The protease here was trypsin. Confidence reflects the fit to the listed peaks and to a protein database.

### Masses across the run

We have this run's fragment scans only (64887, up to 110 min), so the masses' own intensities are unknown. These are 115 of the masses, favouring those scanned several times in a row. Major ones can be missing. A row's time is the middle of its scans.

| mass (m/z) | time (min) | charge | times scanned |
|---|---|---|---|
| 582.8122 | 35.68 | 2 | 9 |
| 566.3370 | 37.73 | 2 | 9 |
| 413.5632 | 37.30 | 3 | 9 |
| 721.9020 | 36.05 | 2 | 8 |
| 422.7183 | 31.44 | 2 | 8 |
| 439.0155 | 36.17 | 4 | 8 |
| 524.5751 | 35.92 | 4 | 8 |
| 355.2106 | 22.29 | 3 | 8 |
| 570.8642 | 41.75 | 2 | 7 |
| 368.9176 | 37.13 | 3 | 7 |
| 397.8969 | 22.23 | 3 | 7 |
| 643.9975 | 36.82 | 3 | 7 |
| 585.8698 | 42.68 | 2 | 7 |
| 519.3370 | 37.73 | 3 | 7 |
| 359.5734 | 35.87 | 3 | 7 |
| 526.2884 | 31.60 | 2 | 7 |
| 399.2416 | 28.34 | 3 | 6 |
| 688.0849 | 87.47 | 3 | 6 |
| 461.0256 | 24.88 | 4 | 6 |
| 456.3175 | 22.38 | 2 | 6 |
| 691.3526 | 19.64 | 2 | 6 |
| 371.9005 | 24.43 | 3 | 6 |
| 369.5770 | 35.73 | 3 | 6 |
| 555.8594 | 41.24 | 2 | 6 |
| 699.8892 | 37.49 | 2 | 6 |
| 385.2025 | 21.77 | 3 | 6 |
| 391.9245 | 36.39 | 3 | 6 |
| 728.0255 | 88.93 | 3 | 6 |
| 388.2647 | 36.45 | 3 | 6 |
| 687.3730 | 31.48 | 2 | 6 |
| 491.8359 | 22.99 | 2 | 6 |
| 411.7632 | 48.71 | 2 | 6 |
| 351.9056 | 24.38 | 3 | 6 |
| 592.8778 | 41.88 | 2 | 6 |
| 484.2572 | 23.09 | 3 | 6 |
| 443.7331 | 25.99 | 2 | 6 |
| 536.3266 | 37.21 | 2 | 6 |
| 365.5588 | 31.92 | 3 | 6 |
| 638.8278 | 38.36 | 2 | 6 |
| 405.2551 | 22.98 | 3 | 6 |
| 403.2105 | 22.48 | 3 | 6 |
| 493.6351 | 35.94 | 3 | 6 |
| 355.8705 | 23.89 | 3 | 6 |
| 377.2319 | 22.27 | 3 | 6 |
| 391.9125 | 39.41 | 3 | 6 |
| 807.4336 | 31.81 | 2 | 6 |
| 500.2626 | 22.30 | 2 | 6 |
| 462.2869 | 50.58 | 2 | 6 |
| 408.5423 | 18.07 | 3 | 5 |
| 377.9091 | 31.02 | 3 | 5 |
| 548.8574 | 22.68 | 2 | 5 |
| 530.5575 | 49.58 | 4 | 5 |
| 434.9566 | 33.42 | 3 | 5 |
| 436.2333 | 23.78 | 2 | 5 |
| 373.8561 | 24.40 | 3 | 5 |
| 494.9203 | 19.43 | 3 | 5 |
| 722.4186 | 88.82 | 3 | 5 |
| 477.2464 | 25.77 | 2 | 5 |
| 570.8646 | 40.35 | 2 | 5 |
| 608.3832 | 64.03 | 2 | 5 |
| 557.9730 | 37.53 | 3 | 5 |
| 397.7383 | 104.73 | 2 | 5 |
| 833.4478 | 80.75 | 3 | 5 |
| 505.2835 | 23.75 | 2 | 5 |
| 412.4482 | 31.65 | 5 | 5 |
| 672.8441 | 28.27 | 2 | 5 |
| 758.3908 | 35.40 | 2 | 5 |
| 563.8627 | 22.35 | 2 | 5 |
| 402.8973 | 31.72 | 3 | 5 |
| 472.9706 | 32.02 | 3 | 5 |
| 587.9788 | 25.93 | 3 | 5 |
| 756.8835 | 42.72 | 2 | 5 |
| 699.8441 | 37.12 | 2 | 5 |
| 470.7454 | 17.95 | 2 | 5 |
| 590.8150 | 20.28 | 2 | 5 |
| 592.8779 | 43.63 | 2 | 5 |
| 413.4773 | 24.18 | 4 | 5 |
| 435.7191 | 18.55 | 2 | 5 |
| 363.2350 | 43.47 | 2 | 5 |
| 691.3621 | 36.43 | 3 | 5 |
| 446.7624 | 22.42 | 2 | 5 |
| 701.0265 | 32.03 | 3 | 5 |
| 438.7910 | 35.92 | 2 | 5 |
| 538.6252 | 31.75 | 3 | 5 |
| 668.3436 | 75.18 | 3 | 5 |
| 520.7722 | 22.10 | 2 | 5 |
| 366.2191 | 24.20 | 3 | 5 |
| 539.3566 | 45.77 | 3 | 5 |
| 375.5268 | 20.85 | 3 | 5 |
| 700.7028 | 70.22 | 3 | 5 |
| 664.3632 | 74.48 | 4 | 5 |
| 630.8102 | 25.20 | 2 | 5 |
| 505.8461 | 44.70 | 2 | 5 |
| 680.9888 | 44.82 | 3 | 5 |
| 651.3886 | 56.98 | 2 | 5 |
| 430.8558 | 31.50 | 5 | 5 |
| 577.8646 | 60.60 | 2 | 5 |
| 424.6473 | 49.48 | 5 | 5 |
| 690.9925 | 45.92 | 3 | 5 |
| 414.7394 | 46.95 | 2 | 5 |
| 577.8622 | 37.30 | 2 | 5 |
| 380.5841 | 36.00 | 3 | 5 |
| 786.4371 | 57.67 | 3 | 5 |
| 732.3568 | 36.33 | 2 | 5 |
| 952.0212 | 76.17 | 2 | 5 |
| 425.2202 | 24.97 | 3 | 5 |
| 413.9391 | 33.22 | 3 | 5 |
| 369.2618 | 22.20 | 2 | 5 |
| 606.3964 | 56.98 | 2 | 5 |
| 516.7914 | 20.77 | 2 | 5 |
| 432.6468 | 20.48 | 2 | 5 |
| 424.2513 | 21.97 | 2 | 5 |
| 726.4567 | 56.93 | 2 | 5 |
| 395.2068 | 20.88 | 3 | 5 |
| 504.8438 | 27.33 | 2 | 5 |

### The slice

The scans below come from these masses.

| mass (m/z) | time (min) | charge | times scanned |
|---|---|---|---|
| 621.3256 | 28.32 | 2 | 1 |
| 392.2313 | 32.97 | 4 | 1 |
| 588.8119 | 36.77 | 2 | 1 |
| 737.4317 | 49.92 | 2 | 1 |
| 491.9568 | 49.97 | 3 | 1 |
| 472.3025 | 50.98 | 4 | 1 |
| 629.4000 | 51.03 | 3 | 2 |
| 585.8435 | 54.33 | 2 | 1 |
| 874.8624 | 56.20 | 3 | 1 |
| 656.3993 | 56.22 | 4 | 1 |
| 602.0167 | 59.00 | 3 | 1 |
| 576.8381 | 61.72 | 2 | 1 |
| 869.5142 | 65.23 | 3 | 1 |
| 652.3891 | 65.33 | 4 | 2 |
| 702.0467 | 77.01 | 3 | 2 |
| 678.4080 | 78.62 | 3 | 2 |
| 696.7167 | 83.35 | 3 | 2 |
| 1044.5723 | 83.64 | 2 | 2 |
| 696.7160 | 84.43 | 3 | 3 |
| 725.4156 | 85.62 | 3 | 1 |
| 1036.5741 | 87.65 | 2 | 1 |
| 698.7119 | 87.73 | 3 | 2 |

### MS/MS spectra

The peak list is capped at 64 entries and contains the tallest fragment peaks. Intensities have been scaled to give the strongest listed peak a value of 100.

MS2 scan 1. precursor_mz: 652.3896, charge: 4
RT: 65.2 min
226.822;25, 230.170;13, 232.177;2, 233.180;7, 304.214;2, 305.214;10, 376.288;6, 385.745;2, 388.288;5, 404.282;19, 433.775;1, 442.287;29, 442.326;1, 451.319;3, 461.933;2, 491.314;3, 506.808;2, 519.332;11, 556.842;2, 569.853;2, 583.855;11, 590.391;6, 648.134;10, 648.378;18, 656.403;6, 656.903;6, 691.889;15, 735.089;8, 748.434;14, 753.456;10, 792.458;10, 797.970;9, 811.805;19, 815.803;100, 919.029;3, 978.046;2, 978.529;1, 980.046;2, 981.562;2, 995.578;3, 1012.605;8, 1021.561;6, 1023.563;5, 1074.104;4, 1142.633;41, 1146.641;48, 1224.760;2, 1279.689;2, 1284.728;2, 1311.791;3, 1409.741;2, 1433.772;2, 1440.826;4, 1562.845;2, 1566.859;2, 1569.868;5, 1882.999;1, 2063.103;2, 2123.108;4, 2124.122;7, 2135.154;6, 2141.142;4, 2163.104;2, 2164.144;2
Labelled peaks: y2²⁺ 304.214; y3²⁺ 385.745; y4²⁺ 442.287; y5 1012.605; y5²⁺ 506.808; y7 1224.760; y8 1311.791; y8²⁺ 656.403; y9 1440.826; y10 1569.868; y13³⁺ 735.089; b1 404.282; b2 491.314; b4²⁺ 519.332; b5²⁺ 583.855; b6²⁺ 648.378; b7²⁺ 691.889; b8²⁺ 748.434; b9²⁺ 797.970; b11²⁺ 919.029; y2-NH3 590.391; y3-NH3 753.456; y4-NH3²⁺ 433.775; y5-NH3 995.578; a1 376.288; precursor-NH3⁴⁺ 648.134; cleaved tag 305.214; y8²⁺ iso1 656.903
Candidates:
1. (tmtpro)-VSNK(tmtpro)EESLVEIYK(tmtpro)R, very strong, 99%

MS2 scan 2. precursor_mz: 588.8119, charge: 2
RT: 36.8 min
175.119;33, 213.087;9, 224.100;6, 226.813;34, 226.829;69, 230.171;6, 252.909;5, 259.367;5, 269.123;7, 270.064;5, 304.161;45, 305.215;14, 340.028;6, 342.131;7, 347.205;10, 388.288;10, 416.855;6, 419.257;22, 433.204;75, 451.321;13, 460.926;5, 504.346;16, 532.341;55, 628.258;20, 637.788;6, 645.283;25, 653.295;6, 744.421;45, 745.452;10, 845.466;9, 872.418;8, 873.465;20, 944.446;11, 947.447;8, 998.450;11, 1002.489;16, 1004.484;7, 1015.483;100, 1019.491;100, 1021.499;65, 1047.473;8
Labelled peaks: y1 175.119; y2 304.161; y3 433.204; y5 645.283; b1 419.257; b2 532.341; b4 744.421; b5 873.465; y5-NH3 628.258; a2 504.346; a5 845.466; internal-PDE 342.131; cleaved tag 305.215
Candidates:
1. (tmtpro)-NLPDEER, very strong, 99%

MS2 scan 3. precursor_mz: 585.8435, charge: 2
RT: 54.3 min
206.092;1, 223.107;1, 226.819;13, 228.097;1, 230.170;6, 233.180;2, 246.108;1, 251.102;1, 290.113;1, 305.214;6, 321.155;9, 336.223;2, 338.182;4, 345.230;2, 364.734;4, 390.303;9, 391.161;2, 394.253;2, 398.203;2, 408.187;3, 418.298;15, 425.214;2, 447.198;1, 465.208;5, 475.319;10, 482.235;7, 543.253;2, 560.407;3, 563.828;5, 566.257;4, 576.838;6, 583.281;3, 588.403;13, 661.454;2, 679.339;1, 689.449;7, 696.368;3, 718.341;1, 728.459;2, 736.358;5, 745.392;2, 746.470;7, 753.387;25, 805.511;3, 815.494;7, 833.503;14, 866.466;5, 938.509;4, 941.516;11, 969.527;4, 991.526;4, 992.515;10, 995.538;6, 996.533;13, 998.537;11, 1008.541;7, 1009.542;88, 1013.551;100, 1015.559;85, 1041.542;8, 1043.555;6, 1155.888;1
Labelled peaks: y2 338.182; y3 425.214; y4 482.235; y5 583.281; y6 696.368; y7 753.387; b1 418.298; b2 475.319; b3 588.403; b4 689.449; b5 746.470; b6 833.503; y2-NH3 321.155; y3-NH3 408.187; y4-NH3 465.208; y5-NH3 566.257; y6-NH3 679.339; y7-NH3 736.358; b5-H2O 728.459; b6-H2O 815.494; a1 390.303; a3 560.407; a4 661.454; a6 805.511; precursor-H2O²⁺ 576.838; internal-TGS-H2O 228.097; internal-TGS 246.108; cleaved tag 305.214
Candidates:
1. (tmtpro)-IGLTGSYR, very strong, 99%

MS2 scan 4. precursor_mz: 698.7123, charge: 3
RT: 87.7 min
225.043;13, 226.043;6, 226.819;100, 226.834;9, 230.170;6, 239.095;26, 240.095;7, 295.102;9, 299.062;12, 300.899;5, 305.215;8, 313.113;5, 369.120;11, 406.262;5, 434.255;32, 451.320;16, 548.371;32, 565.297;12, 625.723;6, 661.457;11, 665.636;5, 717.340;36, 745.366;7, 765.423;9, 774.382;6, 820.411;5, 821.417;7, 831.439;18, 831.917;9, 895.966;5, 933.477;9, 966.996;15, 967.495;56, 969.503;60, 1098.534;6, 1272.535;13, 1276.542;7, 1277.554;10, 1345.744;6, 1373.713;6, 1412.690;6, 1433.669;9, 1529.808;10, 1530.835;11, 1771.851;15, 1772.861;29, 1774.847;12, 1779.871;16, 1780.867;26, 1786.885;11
Labelled peaks: y1 451.320; y2 548.371; y3 661.457; y9 1345.744; y11 1529.808; y11²⁺ 765.423; b1 434.255; b2 565.297; b5 820.411; b7 1098.534; b10 1433.669; a1 406.262; cleaved tag 305.215
Candidates:
1. (tmtpro)-EMPSAMFVVDLPK(tmtpro) with a sodium ion in place of a proton (+21.982 Da) (unlocalised), strong, 90%

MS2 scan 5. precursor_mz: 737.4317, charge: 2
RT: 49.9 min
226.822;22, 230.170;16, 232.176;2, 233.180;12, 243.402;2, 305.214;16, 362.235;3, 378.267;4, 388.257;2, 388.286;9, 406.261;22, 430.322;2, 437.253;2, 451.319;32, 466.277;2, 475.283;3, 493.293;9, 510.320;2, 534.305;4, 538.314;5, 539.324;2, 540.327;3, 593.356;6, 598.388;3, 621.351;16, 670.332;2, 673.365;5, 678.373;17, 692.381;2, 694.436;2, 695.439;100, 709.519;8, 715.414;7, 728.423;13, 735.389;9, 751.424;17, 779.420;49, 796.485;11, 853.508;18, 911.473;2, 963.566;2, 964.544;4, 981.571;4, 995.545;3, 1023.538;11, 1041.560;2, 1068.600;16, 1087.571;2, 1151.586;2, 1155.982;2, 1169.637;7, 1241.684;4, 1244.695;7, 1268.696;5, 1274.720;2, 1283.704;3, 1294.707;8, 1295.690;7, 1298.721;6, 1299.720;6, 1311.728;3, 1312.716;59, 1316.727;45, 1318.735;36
Labelled peaks: y1 451.319; y2 598.388; y3 695.439; y4 796.485; y5 853.508; y6 981.571; y7 1068.600; b1 406.261; b2 493.293; b3 621.351; b4 678.373; b5 779.420; b7 1023.538; y6-NH3 964.544; b2-H2O 475.283; a1 378.267; a3 593.356; a5 751.424; a7 995.545; precursor-H2O²⁺ 728.423; cleaved tag 305.214
Candidates:
1. (tmtpro)-TSQGTPFK(tmtpro), very strong, 99%

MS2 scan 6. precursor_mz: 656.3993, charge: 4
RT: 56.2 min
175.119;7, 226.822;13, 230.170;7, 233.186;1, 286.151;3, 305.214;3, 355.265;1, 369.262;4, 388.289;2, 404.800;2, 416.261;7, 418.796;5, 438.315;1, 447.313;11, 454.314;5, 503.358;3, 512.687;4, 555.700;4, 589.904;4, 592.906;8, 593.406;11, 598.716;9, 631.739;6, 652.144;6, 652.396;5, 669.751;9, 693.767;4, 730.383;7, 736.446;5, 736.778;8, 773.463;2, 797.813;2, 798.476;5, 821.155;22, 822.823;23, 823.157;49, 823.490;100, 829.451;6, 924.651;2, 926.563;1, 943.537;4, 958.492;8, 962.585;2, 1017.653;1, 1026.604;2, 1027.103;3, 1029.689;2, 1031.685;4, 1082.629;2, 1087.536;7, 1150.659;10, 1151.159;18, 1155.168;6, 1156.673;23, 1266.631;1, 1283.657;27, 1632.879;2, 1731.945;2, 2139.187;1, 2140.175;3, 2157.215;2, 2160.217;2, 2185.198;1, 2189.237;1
Labelled peaks: y1 175.119; y3 416.261; y6 730.383; y7 829.451; y8 958.492; y9 1087.536; y11 1283.657; y14²⁺ 943.537; b1²⁺ 369.262; b2²⁺ 418.796; b3²⁺ 454.314; b4³⁺ 447.313; b6³⁺ 512.687; b7³⁺ 555.700; b8³⁺ 598.716; b9³⁺ 631.739; b10³⁺ 669.751; b12³⁺ 736.446; y2-NH3 286.151; y11-NH3 1266.631; precursor-NH3⁴⁺ 652.144; cleaved tag 305.214; precursor-NH3⁴⁺ iso1 652.396; b12³⁺ iso1 736.778
Candidates:
1. (tmtpro)-K(tmtpro)VAK(tmtpro)PVEEVNAEIQR, very strong, 99%

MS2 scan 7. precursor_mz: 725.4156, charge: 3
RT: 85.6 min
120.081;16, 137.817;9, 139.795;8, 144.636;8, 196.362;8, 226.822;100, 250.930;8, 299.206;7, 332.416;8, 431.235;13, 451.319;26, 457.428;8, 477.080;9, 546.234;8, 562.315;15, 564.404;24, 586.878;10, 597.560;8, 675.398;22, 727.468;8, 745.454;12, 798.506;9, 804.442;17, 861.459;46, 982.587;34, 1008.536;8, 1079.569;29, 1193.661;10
Labelled peaks: y1 451.319; y2 564.404; y3 727.468; y4 798.506; y6 982.587; b3 562.315; b4 675.398; b5 804.442; b6 861.459; b7 1008.536; b8 1079.569; imm(F) 120.081
Candidates:
1. (tmtpro)-GEALEGFAIPSAYIK(tmtpro), very strong, 99%

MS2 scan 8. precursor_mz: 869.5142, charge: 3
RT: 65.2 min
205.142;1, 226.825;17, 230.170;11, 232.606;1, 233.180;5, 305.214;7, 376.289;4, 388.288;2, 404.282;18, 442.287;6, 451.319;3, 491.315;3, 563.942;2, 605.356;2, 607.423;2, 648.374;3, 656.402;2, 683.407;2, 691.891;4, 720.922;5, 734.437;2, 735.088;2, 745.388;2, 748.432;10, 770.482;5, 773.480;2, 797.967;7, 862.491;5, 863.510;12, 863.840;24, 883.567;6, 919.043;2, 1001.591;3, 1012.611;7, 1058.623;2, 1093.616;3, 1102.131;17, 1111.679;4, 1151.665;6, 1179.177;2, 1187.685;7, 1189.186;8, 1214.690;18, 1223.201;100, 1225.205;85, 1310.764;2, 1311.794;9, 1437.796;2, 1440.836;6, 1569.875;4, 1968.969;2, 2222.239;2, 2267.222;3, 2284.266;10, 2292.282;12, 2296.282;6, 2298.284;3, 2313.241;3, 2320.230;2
Same neutral mass as scan 1, in a different charge state and at about the same time. Recurring here: scan 1's b9²⁺, y4²⁺, y5, y8, y8²⁺, y9, y10 and y13³⁺.
Labelled peaks: y2 607.423; y3 770.482; y4 883.567; y4²⁺ 442.287; y5 1012.611; y6 1111.679; y8 1311.794; y8²⁺ 656.402; y9 1440.836; y9²⁺ 720.922; y10 1569.875; y11²⁺ 1001.591; y12²⁺ 1058.623; y13²⁺ 1102.131; y13³⁺ 735.088; b1 404.282; b2 491.315; b3 605.356; b6²⁺ 648.374; b7²⁺ 691.891; b8²⁺ 748.432; b9²⁺ 797.967; b10²⁺ 862.491; y13-NH3²⁺ 1093.616; a1 376.289; precursor-H2O³⁺ 863.510; precursor-NH3³⁺ 863.840; cleaved tag 305.214
Candidates:
1. (tmtpro)-VSNK(tmtpro)EESLVEIYK(tmtpro)R, very strong, 99%

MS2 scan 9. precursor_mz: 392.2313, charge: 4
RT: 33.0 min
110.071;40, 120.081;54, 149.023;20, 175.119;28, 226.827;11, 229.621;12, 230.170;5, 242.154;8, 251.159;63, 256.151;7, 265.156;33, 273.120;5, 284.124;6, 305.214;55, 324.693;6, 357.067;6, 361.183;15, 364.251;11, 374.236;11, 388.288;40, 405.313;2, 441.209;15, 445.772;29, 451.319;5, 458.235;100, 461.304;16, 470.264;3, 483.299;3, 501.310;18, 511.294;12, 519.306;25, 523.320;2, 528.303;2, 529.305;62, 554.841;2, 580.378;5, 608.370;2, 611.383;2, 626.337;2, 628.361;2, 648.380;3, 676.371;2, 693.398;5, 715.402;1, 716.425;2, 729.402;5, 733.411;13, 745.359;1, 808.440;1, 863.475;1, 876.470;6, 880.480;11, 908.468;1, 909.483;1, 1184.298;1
Labelled peaks: y1 175.119; y3 361.183; y4 458.235; y4²⁺ 229.621; y5²⁺ 445.772; y6²⁺ 519.306; b2 529.305; b2²⁺ 265.156; b3 676.371; b4²⁺ 554.841; y2-NH3 273.120; y4-NH3 441.209; b2-H2O 511.294; b2-H2O²⁺ 256.151; a1 364.251; a2 501.310; a3 648.380; internal-PAD 284.124; internal-FK(tmtpro) 580.378; internal-K(tmtpro)PAD 716.425; imm(H) 110.071; imm(F) 120.081; cleaved tag 305.214
Candidates:
1. (tmtpro)-SHFK(tmtpro)PADR, very strong, 99%

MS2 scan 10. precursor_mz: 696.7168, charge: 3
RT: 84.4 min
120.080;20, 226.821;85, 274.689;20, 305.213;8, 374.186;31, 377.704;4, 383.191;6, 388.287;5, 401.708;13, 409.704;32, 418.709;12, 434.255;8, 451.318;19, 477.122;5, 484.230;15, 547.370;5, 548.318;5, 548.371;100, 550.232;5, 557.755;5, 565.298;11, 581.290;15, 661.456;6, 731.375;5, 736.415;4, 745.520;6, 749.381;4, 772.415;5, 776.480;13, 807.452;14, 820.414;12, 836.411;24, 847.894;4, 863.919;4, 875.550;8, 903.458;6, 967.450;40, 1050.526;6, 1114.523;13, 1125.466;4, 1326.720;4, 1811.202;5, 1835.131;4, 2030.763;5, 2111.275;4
Against scan 4, the neutral mass is about 5.99 Da lighter. Shared peaks include scan 4's b1, y1, y2 and y3.
Labelled peaks: y1 451.318; y2 548.371; y2²⁺ 274.689; y3 661.456; y4 776.480; y5 875.550; b1 434.255; b2 581.290; b5 836.411; b6 967.450; b7 1114.523; b5-CH4SO 772.415; b6-CH4SO 903.458; b7-CH4SO 1050.526; imm(F) 120.080; cleaved tag 305.213
Candidates:
1. (tmtpro)-EM(ox)PSAMFVVDLPK(tmtpro), moderate, 75%
2. (tmtpro)-EMPSAM(ox)FVVDLPK(tmtpro), very weak, 25%
The doubt is over which residue is modified.

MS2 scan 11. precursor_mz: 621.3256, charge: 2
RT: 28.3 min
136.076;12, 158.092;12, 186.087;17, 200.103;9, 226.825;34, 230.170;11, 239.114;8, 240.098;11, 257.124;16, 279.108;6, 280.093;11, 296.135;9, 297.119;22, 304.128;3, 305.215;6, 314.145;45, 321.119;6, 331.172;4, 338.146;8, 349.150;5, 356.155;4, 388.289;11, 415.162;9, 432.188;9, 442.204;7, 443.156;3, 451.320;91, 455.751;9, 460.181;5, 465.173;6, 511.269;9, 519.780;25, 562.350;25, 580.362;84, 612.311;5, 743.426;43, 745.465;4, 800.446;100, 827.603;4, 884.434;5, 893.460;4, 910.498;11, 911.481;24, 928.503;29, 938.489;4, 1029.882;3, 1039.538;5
Labelled peaks: y1 451.320; y2 580.362; y3 743.426; y4 800.446; y5 928.503; b2 186.087; b3 314.145; b4 442.204; y2-H2O 562.350; y5-H2O 910.498; y5-NH3 911.481; y5-H2O²⁺ 455.751; y6-NH3 1039.538; y6-H2O²⁺ 519.780; b3-H2O 296.135; b3-NH3 297.119; a2 158.092; internal-AQ 200.103; internal-QQ 257.124; internal-QGY 349.150; imm(Y) 136.076; cleaved tag 305.215
Candidates:
1. NAQQGYEK(tmtpro), very strong, 99%

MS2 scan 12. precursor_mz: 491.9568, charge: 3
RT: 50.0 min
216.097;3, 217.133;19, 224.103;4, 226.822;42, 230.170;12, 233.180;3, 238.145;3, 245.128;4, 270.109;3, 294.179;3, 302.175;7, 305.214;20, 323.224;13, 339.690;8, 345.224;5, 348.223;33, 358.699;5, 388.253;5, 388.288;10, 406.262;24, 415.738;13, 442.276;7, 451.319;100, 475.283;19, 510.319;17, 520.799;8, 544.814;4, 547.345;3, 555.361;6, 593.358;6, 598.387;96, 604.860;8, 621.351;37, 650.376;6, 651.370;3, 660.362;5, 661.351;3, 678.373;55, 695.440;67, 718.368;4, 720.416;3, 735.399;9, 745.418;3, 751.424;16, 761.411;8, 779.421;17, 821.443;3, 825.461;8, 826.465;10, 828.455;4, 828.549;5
Same neutral mass as scan 5, at another charge and at about the same time. Recurring here: scan 5's b1, b3, b4, b5, y1, y2 and y3.
Labelled peaks: y1 451.319; y2 598.387; y3 695.440; y3²⁺ 348.223; b1 406.262; b3 621.351; b4 678.373; b5 779.421; b2-H2O 475.283; b4-H2O 660.362; b4-NH3 661.351; b5-H2O 761.411; a3 593.358; a4 650.376; a5 751.424; internal-SQ 216.097; internal-PF-CO 217.133; internal-PF 245.128; cleaved tag 305.214
Candidates:
1. (tmtpro)-TSQGTPFK(tmtpro), very strong, 99%

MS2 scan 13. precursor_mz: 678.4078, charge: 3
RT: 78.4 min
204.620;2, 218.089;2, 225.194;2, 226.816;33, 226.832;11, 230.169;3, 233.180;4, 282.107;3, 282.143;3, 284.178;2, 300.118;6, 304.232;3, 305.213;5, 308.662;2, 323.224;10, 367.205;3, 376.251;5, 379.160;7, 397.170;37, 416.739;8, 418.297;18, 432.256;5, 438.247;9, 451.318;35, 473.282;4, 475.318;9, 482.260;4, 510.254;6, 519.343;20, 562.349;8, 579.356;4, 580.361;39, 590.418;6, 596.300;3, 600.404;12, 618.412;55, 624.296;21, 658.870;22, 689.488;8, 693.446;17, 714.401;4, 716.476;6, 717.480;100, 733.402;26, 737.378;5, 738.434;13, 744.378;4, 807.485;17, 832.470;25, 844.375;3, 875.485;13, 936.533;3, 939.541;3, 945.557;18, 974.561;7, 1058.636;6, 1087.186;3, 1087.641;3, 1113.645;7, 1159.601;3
Labelled peaks: y1 451.318; y2 580.361; y3 693.446; y4 807.485; y9²⁺ 658.870; b1 418.297; b2 519.343; b3 618.412; b4 717.480; b8 1113.645; y2-H2O 562.349; b3-H2O 600.404; a3 590.418; a4 689.488; internal-PSD-H2O 282.107; internal-PPS 282.143; internal-PSD 300.118; internal-PPSD 397.170; internal-PPSDI 510.254; internal-PPSDIN 624.296; cleaved tag 305.213
Candidates:
1. (tmtpro)-ITVVPPSDINLEK(tmtpro), very strong, 99%

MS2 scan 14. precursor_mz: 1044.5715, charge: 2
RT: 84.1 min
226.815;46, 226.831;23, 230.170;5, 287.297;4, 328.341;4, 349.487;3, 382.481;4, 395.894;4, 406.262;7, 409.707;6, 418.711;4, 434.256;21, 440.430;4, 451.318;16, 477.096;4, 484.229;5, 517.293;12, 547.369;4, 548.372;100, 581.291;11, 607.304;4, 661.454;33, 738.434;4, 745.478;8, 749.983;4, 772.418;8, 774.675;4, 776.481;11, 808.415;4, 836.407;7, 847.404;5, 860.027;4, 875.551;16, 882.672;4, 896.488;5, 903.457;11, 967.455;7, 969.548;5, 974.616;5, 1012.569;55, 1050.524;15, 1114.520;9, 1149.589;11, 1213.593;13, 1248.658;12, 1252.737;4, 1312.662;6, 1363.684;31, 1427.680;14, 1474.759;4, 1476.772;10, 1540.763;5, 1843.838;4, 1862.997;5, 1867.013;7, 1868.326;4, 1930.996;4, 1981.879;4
Against scan 4, this peptide measures about 5.99 Da lighter. Recurring here: that scan's b1, y1, y2 and y3. Shifted by that mass: scan 4's b10 to 1427.680.
Labelled peaks: y1 451.318; y2 548.372; y3 661.454; y4 776.481; y5 875.551; y6 974.616; y8 1252.737; b1 434.256; b2 581.291; b5 836.407; b6 967.455; b7 1114.520; b8 1213.593; b9 1312.662; b10 1427.680; b11 1540.763; b2-CH4SO 517.293; b5-CH4SO 772.418; b6-CH4SO 903.457; b7-CH4SO 1050.524; b8-CH4SO 1149.589; b9-CH4SO 1248.658; b10-CH4SO 1363.684; b11-CH4SO 1476.772; a1 406.262; a5 808.415; precursor-CH4SO²⁺ 1012.569
Candidates:
1. (tmtpro)-EM(ox)PSAMFVVDLPK(tmtpro), very strong, 99%

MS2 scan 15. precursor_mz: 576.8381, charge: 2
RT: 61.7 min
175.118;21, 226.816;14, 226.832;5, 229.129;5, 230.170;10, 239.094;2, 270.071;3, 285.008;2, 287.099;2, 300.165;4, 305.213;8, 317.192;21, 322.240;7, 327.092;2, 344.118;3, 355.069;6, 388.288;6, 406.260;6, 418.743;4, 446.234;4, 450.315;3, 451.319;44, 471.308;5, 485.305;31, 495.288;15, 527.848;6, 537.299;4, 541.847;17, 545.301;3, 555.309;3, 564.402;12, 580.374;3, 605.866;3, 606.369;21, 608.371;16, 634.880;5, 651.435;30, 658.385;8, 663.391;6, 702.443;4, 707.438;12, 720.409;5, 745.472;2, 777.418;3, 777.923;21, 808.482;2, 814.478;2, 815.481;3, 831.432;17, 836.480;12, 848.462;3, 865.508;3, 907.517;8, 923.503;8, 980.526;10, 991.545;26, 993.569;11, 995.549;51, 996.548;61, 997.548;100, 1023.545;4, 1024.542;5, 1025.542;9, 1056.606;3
Labelled peaks: y1 175.118; y3 317.192; y4 446.234; y5 545.301; y6 658.385; b1 495.288; b2 608.371; b3 707.438; b4 836.480; b5 907.517; y2-NH3 229.129; y3-NH3 300.165; a2 580.374; a4 808.482; cleaved tag 305.213
Candidates:
1. (tmtpro)-W(kyn)IVEAAR, strong, 90%

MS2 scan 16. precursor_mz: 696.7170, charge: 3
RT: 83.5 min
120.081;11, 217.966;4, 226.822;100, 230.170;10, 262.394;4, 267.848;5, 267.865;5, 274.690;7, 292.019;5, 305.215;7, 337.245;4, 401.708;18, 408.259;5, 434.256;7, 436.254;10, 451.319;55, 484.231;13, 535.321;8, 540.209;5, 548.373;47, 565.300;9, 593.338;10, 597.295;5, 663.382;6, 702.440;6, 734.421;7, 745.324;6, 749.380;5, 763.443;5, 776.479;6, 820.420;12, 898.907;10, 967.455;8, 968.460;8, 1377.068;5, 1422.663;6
The same neutral mass as scan 14, in a different charge state. A modification may sit on another residue here, which would move the fragments between the two sites. Shared peaks include that scan's b1, b6, y1, y2 and y4.
Labelled peaks: y1 451.319; y2 548.373; y2²⁺ 274.690; y4 776.479; b1 434.256; b2 565.300; b4 749.380; b5 820.420; b6 967.455; imm(F) 120.081; cleaved tag 305.215; b6 iso1 968.460
Candidates:
1. (tmtpro)-EMPSAM(ox)FVVDLPK(tmtpro), very strong, 99%

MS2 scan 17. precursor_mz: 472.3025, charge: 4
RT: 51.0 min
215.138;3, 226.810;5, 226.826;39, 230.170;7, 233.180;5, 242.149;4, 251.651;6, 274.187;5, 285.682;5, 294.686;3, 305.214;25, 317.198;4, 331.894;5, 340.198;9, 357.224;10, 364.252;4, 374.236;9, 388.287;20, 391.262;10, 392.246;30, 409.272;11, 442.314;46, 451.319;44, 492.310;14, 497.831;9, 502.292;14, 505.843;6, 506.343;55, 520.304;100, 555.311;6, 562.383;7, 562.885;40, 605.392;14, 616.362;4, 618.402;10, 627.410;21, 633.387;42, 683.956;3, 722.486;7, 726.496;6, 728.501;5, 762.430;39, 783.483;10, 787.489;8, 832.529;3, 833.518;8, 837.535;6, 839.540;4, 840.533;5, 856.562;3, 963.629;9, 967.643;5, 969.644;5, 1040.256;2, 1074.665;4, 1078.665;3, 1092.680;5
Labelled peaks: y1 451.319; y2²⁺ 442.314; y3²⁺ 506.343; y4²⁺ 562.885; y5²⁺ 627.410; b1 392.246; b2 520.304; b3 633.387; b4 762.430; y3-NH3²⁺ 497.831; y5-H2O²⁺ 618.402; b2-H2O 502.292; b3-NH3 616.362; a1 364.252; a2 492.310; a3 605.392; internal-QI 242.149; cleaved tag 305.214
Candidates:
1. (tmtpro)-SQIEIQK(tmtpro)K(tmtpro), very strong, 99%

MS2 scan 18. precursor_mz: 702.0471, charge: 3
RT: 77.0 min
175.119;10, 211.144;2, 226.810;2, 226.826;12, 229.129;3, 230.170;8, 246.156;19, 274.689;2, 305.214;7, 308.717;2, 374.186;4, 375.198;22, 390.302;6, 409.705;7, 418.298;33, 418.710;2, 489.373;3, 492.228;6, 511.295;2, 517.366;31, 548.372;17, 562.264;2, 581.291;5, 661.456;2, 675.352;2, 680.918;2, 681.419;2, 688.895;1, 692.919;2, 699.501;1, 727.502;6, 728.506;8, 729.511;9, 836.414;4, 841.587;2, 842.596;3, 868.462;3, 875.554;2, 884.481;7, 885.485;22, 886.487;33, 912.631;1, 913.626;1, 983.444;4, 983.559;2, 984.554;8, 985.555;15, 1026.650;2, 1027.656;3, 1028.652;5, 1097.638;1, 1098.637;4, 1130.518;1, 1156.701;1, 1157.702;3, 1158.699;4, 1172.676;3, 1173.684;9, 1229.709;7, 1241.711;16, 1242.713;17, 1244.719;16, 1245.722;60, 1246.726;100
Compared with scan 16, the neutral mass is about 15.99 Da heavier. Recurring here: scan 16's y2 and y2²⁺. Shifted by that mass: that scan's b2 to 581.291, b5 to 836.414, b6 to 983.444.
Labelled peaks: y2 548.372; y2²⁺ 274.689; y3 661.456; y5 875.554; b2 581.291; b5 836.414; b6 983.444; b7 1130.518; cleaved tag 305.214
Candidates:
1. (tmtpro)-EM(ox)PSAM(ox)FVVDLPK(tmtpro), strong, 90%
Another precursor seems to contribute: (tmtpro)-LVPIIADEAR, 2+, precursor 700.92. Ions: y1 175.119; y2 246.156; y3 375.198; b2 517.366; b4 727.502; y8 884.481; b7 1026.650

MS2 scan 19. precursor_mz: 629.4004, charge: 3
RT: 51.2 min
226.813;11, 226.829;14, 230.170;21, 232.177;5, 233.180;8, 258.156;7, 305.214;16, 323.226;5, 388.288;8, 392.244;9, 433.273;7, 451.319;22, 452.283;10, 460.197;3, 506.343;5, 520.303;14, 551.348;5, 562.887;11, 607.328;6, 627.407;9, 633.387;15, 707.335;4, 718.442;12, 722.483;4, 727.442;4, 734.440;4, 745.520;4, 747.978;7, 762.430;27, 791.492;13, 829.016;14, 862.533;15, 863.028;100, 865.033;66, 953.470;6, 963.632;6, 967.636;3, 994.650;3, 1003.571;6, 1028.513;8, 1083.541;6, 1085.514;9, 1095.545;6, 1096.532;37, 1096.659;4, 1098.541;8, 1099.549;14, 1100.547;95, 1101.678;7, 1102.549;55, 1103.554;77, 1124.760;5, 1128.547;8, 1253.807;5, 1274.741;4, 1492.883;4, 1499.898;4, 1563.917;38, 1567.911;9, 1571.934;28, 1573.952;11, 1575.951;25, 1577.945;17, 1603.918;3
Same neutral mass as scan 17, at another charge and at about the same time. The peaks in common include scan 17's b1, b2, b3, b4, y1, y3²⁺, y4²⁺ and y5²⁺.
Labelled peaks: y1 451.319; y3²⁺ 506.343; y4 1124.760; y4²⁺ 562.887; y5 1253.807; y5²⁺ 627.407; y7²⁺ 747.978; b1 392.244; b2 520.303; b3 633.387; b4 762.430; b6 1003.571; b7²⁺ 718.442; y3-NH3 994.650; a4 734.440; cleaved tag 305.214
Candidates:
1. (tmtpro)-SQIEIQK(tmtpro)K(tmtpro), very strong, 99%

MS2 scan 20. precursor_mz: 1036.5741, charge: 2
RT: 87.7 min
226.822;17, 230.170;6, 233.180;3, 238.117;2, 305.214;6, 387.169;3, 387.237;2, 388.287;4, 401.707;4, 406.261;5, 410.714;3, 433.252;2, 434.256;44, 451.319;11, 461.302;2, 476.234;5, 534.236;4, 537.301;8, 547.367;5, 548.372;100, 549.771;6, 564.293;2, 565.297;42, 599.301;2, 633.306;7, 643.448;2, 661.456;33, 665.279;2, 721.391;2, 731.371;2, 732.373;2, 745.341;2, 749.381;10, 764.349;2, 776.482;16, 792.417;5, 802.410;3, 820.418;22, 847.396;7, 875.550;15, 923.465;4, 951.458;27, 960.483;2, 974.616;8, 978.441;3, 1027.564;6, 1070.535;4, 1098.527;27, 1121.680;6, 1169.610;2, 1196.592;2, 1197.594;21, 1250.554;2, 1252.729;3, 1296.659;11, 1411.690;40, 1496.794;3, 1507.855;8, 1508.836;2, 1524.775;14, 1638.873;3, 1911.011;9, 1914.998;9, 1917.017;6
Relative to scan 14, the neutral mass is about 15.99 Da lighter. The peaks in common include that scan's b1, y1, y2, y3, y4, y5, y6 and y8. Moved by the same mass: scan 14's b2 to 565.297, b5 to 820.418, b6 to 951.458, b7 to 1098.527, b8 to 1197.594.
Labelled peaks: y1 451.319; y2 548.372; y3 661.456; y4 776.482; y5 875.550; y6 974.616; y7 1121.680; y8 1252.729; y11 1507.855; b1 434.256; b2 565.297; b4 749.381; b5 820.418; b6 951.458; b7 1098.527; b8 1197.594; b9 1296.659; b10 1411.690; b11 1524.775; y3-H2O 643.448; b4-H2O 731.371; b5-H2O 802.410; a1 406.261; a2 537.301; a4 721.391; a6 923.465; a7 1070.535; precursor-H2O²⁺ 1027.564; internal-MPSA 387.169; internal-PSAMF 534.236; internal-PSAMFV 633.306; cleaved tag 305.214
Candidates:
1. (tmtpro)-EMPSAMFVVDLPK(tmtpro), very strong, 99%

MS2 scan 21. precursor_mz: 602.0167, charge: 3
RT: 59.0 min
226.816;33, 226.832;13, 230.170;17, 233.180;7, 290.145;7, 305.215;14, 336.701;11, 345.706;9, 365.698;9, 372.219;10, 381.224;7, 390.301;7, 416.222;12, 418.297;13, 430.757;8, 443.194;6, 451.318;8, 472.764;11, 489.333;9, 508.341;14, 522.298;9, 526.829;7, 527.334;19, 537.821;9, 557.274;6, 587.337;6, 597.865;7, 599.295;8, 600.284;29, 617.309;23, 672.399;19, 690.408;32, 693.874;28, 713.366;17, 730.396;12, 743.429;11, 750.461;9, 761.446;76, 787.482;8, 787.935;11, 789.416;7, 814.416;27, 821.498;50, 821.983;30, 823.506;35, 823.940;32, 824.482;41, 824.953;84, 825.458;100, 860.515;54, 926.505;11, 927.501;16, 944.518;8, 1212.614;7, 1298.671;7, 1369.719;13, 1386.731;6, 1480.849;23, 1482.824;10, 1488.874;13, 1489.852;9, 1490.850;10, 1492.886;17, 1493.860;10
Labelled peaks: y2 290.145; y6 617.309; y7 730.396; y7²⁺ 365.698; y8²⁺ 416.222; y9 944.518; y9²⁺ 472.764; y10²⁺ 522.298; y15 1386.731; y15²⁺ 693.874; b1 418.297; b2 489.333; b5 690.408; b6 761.446; b7 860.515; y6-H2O 599.295; y6-NH3 600.284; y7-NH3 713.366; y8-NH3 814.416; y9-H2O 926.505; y9-NH3 927.501; y14-NH3 1298.671; y15-NH3 1369.719; b5-H2O 672.399; b6-H2O 743.429; a1 390.301; cleaved tag 305.215
Candidates:
1. (tmtpro)-IAGGSAVITLGGGRDR, very strong, 99%

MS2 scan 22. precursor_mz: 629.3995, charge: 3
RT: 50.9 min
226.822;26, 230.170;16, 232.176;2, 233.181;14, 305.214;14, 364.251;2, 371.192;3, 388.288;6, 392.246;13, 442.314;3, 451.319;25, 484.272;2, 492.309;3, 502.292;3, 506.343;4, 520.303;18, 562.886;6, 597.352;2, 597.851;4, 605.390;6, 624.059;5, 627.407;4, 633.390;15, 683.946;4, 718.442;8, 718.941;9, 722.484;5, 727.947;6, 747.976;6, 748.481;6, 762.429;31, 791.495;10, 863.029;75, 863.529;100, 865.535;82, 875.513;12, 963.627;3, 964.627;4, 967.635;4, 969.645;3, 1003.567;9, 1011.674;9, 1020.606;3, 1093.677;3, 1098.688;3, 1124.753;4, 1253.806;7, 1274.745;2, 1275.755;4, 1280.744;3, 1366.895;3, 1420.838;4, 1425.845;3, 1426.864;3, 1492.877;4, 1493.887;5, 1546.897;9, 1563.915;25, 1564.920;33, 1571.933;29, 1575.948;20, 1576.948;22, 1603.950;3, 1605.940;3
The same precursor as scan 19 and at about the same time. Recurring here: scan 19's b7²⁺, y1, y3²⁺, y4, y4²⁺, y5, y5²⁺ and y7²⁺.
Labelled peaks: y1 451.319; y2²⁺ 442.314; y3 1011.674; y3²⁺ 506.343; y4 1124.753; y4²⁺ 562.886; y5 1253.806; y5²⁺ 627.407; y6 1366.895; y6²⁺ 683.946; y7²⁺ 747.976; b1 392.246; b2 520.303; b3 633.390; b4 762.429; b5 875.513; b6 1003.567; b7²⁺ 718.442; b2-H2O 502.292; a1 364.251; a2 492.309; a3 605.390; internal-QIE 371.192; internal-QIEI 484.272; cleaved tag 305.214; b7²⁺ iso1 718.941; y7²⁺ iso1 748.481
Candidates:
1. (tmtpro)-SQIEIQK(tmtpro)K(tmtpro), very strong, 99%

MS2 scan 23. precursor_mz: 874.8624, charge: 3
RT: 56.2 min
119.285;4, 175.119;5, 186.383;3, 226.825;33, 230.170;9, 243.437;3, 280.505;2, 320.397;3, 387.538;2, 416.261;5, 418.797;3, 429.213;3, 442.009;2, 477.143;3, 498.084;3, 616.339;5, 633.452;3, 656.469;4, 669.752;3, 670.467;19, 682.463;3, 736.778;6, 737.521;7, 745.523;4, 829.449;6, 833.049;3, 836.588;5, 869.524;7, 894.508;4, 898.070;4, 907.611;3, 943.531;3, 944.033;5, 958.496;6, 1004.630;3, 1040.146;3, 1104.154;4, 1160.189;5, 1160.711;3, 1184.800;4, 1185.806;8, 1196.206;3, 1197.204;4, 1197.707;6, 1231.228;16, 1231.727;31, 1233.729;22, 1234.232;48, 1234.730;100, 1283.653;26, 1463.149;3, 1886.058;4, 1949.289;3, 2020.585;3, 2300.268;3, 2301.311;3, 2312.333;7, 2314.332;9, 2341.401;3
Same neutral mass as scan 6, at another charge and at about the same time. The peaks in common include that scan's b2²⁺, y1, y3, y7, y8, y11 and y14²⁺.
Labelled peaks: y1 175.119; y3 416.261; y5 616.339; y7 829.449; y8 958.496; y11 1283.653; y14 1886.058; y14²⁺ 943.531; b1 737.521; b2 836.588; b2²⁺ 418.797; b3 907.611; b4²⁺ 670.467; b7²⁺ 833.049; b12²⁺ 1104.154; b13²⁺ 1160.711; y14²⁺ iso1 944.033
Candidates:
1. (tmtpro)-K(tmtpro)VAK(tmtpro)PVEEVNAEIQR, very strong, 99%

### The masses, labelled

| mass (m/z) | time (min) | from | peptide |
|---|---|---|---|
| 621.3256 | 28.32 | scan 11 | NAQQGYEK(tmtpro) |
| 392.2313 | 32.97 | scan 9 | (tmtpro)-SHFK(tmtpro)PADR |
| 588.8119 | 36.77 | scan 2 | (tmtpro)-NLPDEER |
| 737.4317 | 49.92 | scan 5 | (tmtpro)-TSQGTPFK(tmtpro) |
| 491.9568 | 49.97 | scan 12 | (tmtpro)-TSQGTPFK(tmtpro) |
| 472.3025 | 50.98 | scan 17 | (tmtpro)-SQIEIQK(tmtpro)K(tmtpro) |
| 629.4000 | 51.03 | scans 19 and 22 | (tmtpro)-SQIEIQK(tmtpro)K(tmtpro) |
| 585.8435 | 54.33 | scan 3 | (tmtpro)-IGLTGSYR |
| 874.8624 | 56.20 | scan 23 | (tmtpro)-K(tmtpro)VAK(tmtpro)PVEEVNAEIQR |
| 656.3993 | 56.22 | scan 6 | (tmtpro)-K(tmtpro)VAK(tmtpro)PVEEVNAEIQR |
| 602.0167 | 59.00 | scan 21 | (tmtpro)-IAGGSAVITLGGGRDR |
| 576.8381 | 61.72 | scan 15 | (tmtpro)-W(kyn)IVEAAR |
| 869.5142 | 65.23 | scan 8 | (tmtpro)-VSNK(tmtpro)EESLVEIYK(tmtpro)R |
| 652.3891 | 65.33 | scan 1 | (tmtpro)-VSNK(tmtpro)EESLVEIYK(tmtpro)R |
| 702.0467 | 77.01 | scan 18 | (tmtpro)-EM(ox)PSAM(ox)FVVDLPK(tmtpro) |
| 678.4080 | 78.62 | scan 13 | (tmtpro)-ITVVPPSDINLEK(tmtpro) |
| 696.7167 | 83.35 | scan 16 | (tmtpro)-EMPSAM(ox)FVVDLPK(tmtpro) |
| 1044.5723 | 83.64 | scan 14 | (tmtpro)-EM(ox)PSAMFVVDLPK(tmtpro) |
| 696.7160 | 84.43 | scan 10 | (tmtpro)-EM(ox)PSAMFVVDLPK(tmtpro) (site uncertain) |
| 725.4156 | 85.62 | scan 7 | (tmtpro)-GEALEGFAIPSAYIK(tmtpro) |
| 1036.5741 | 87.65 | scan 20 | (tmtpro)-EMPSAMFVVDLPK(tmtpro) |
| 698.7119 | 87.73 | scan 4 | (tmtpro)-EMPSAMFVVDLPK(tmtpro) + a sodium ion in place of a proton (+21.982 Da) (site open) |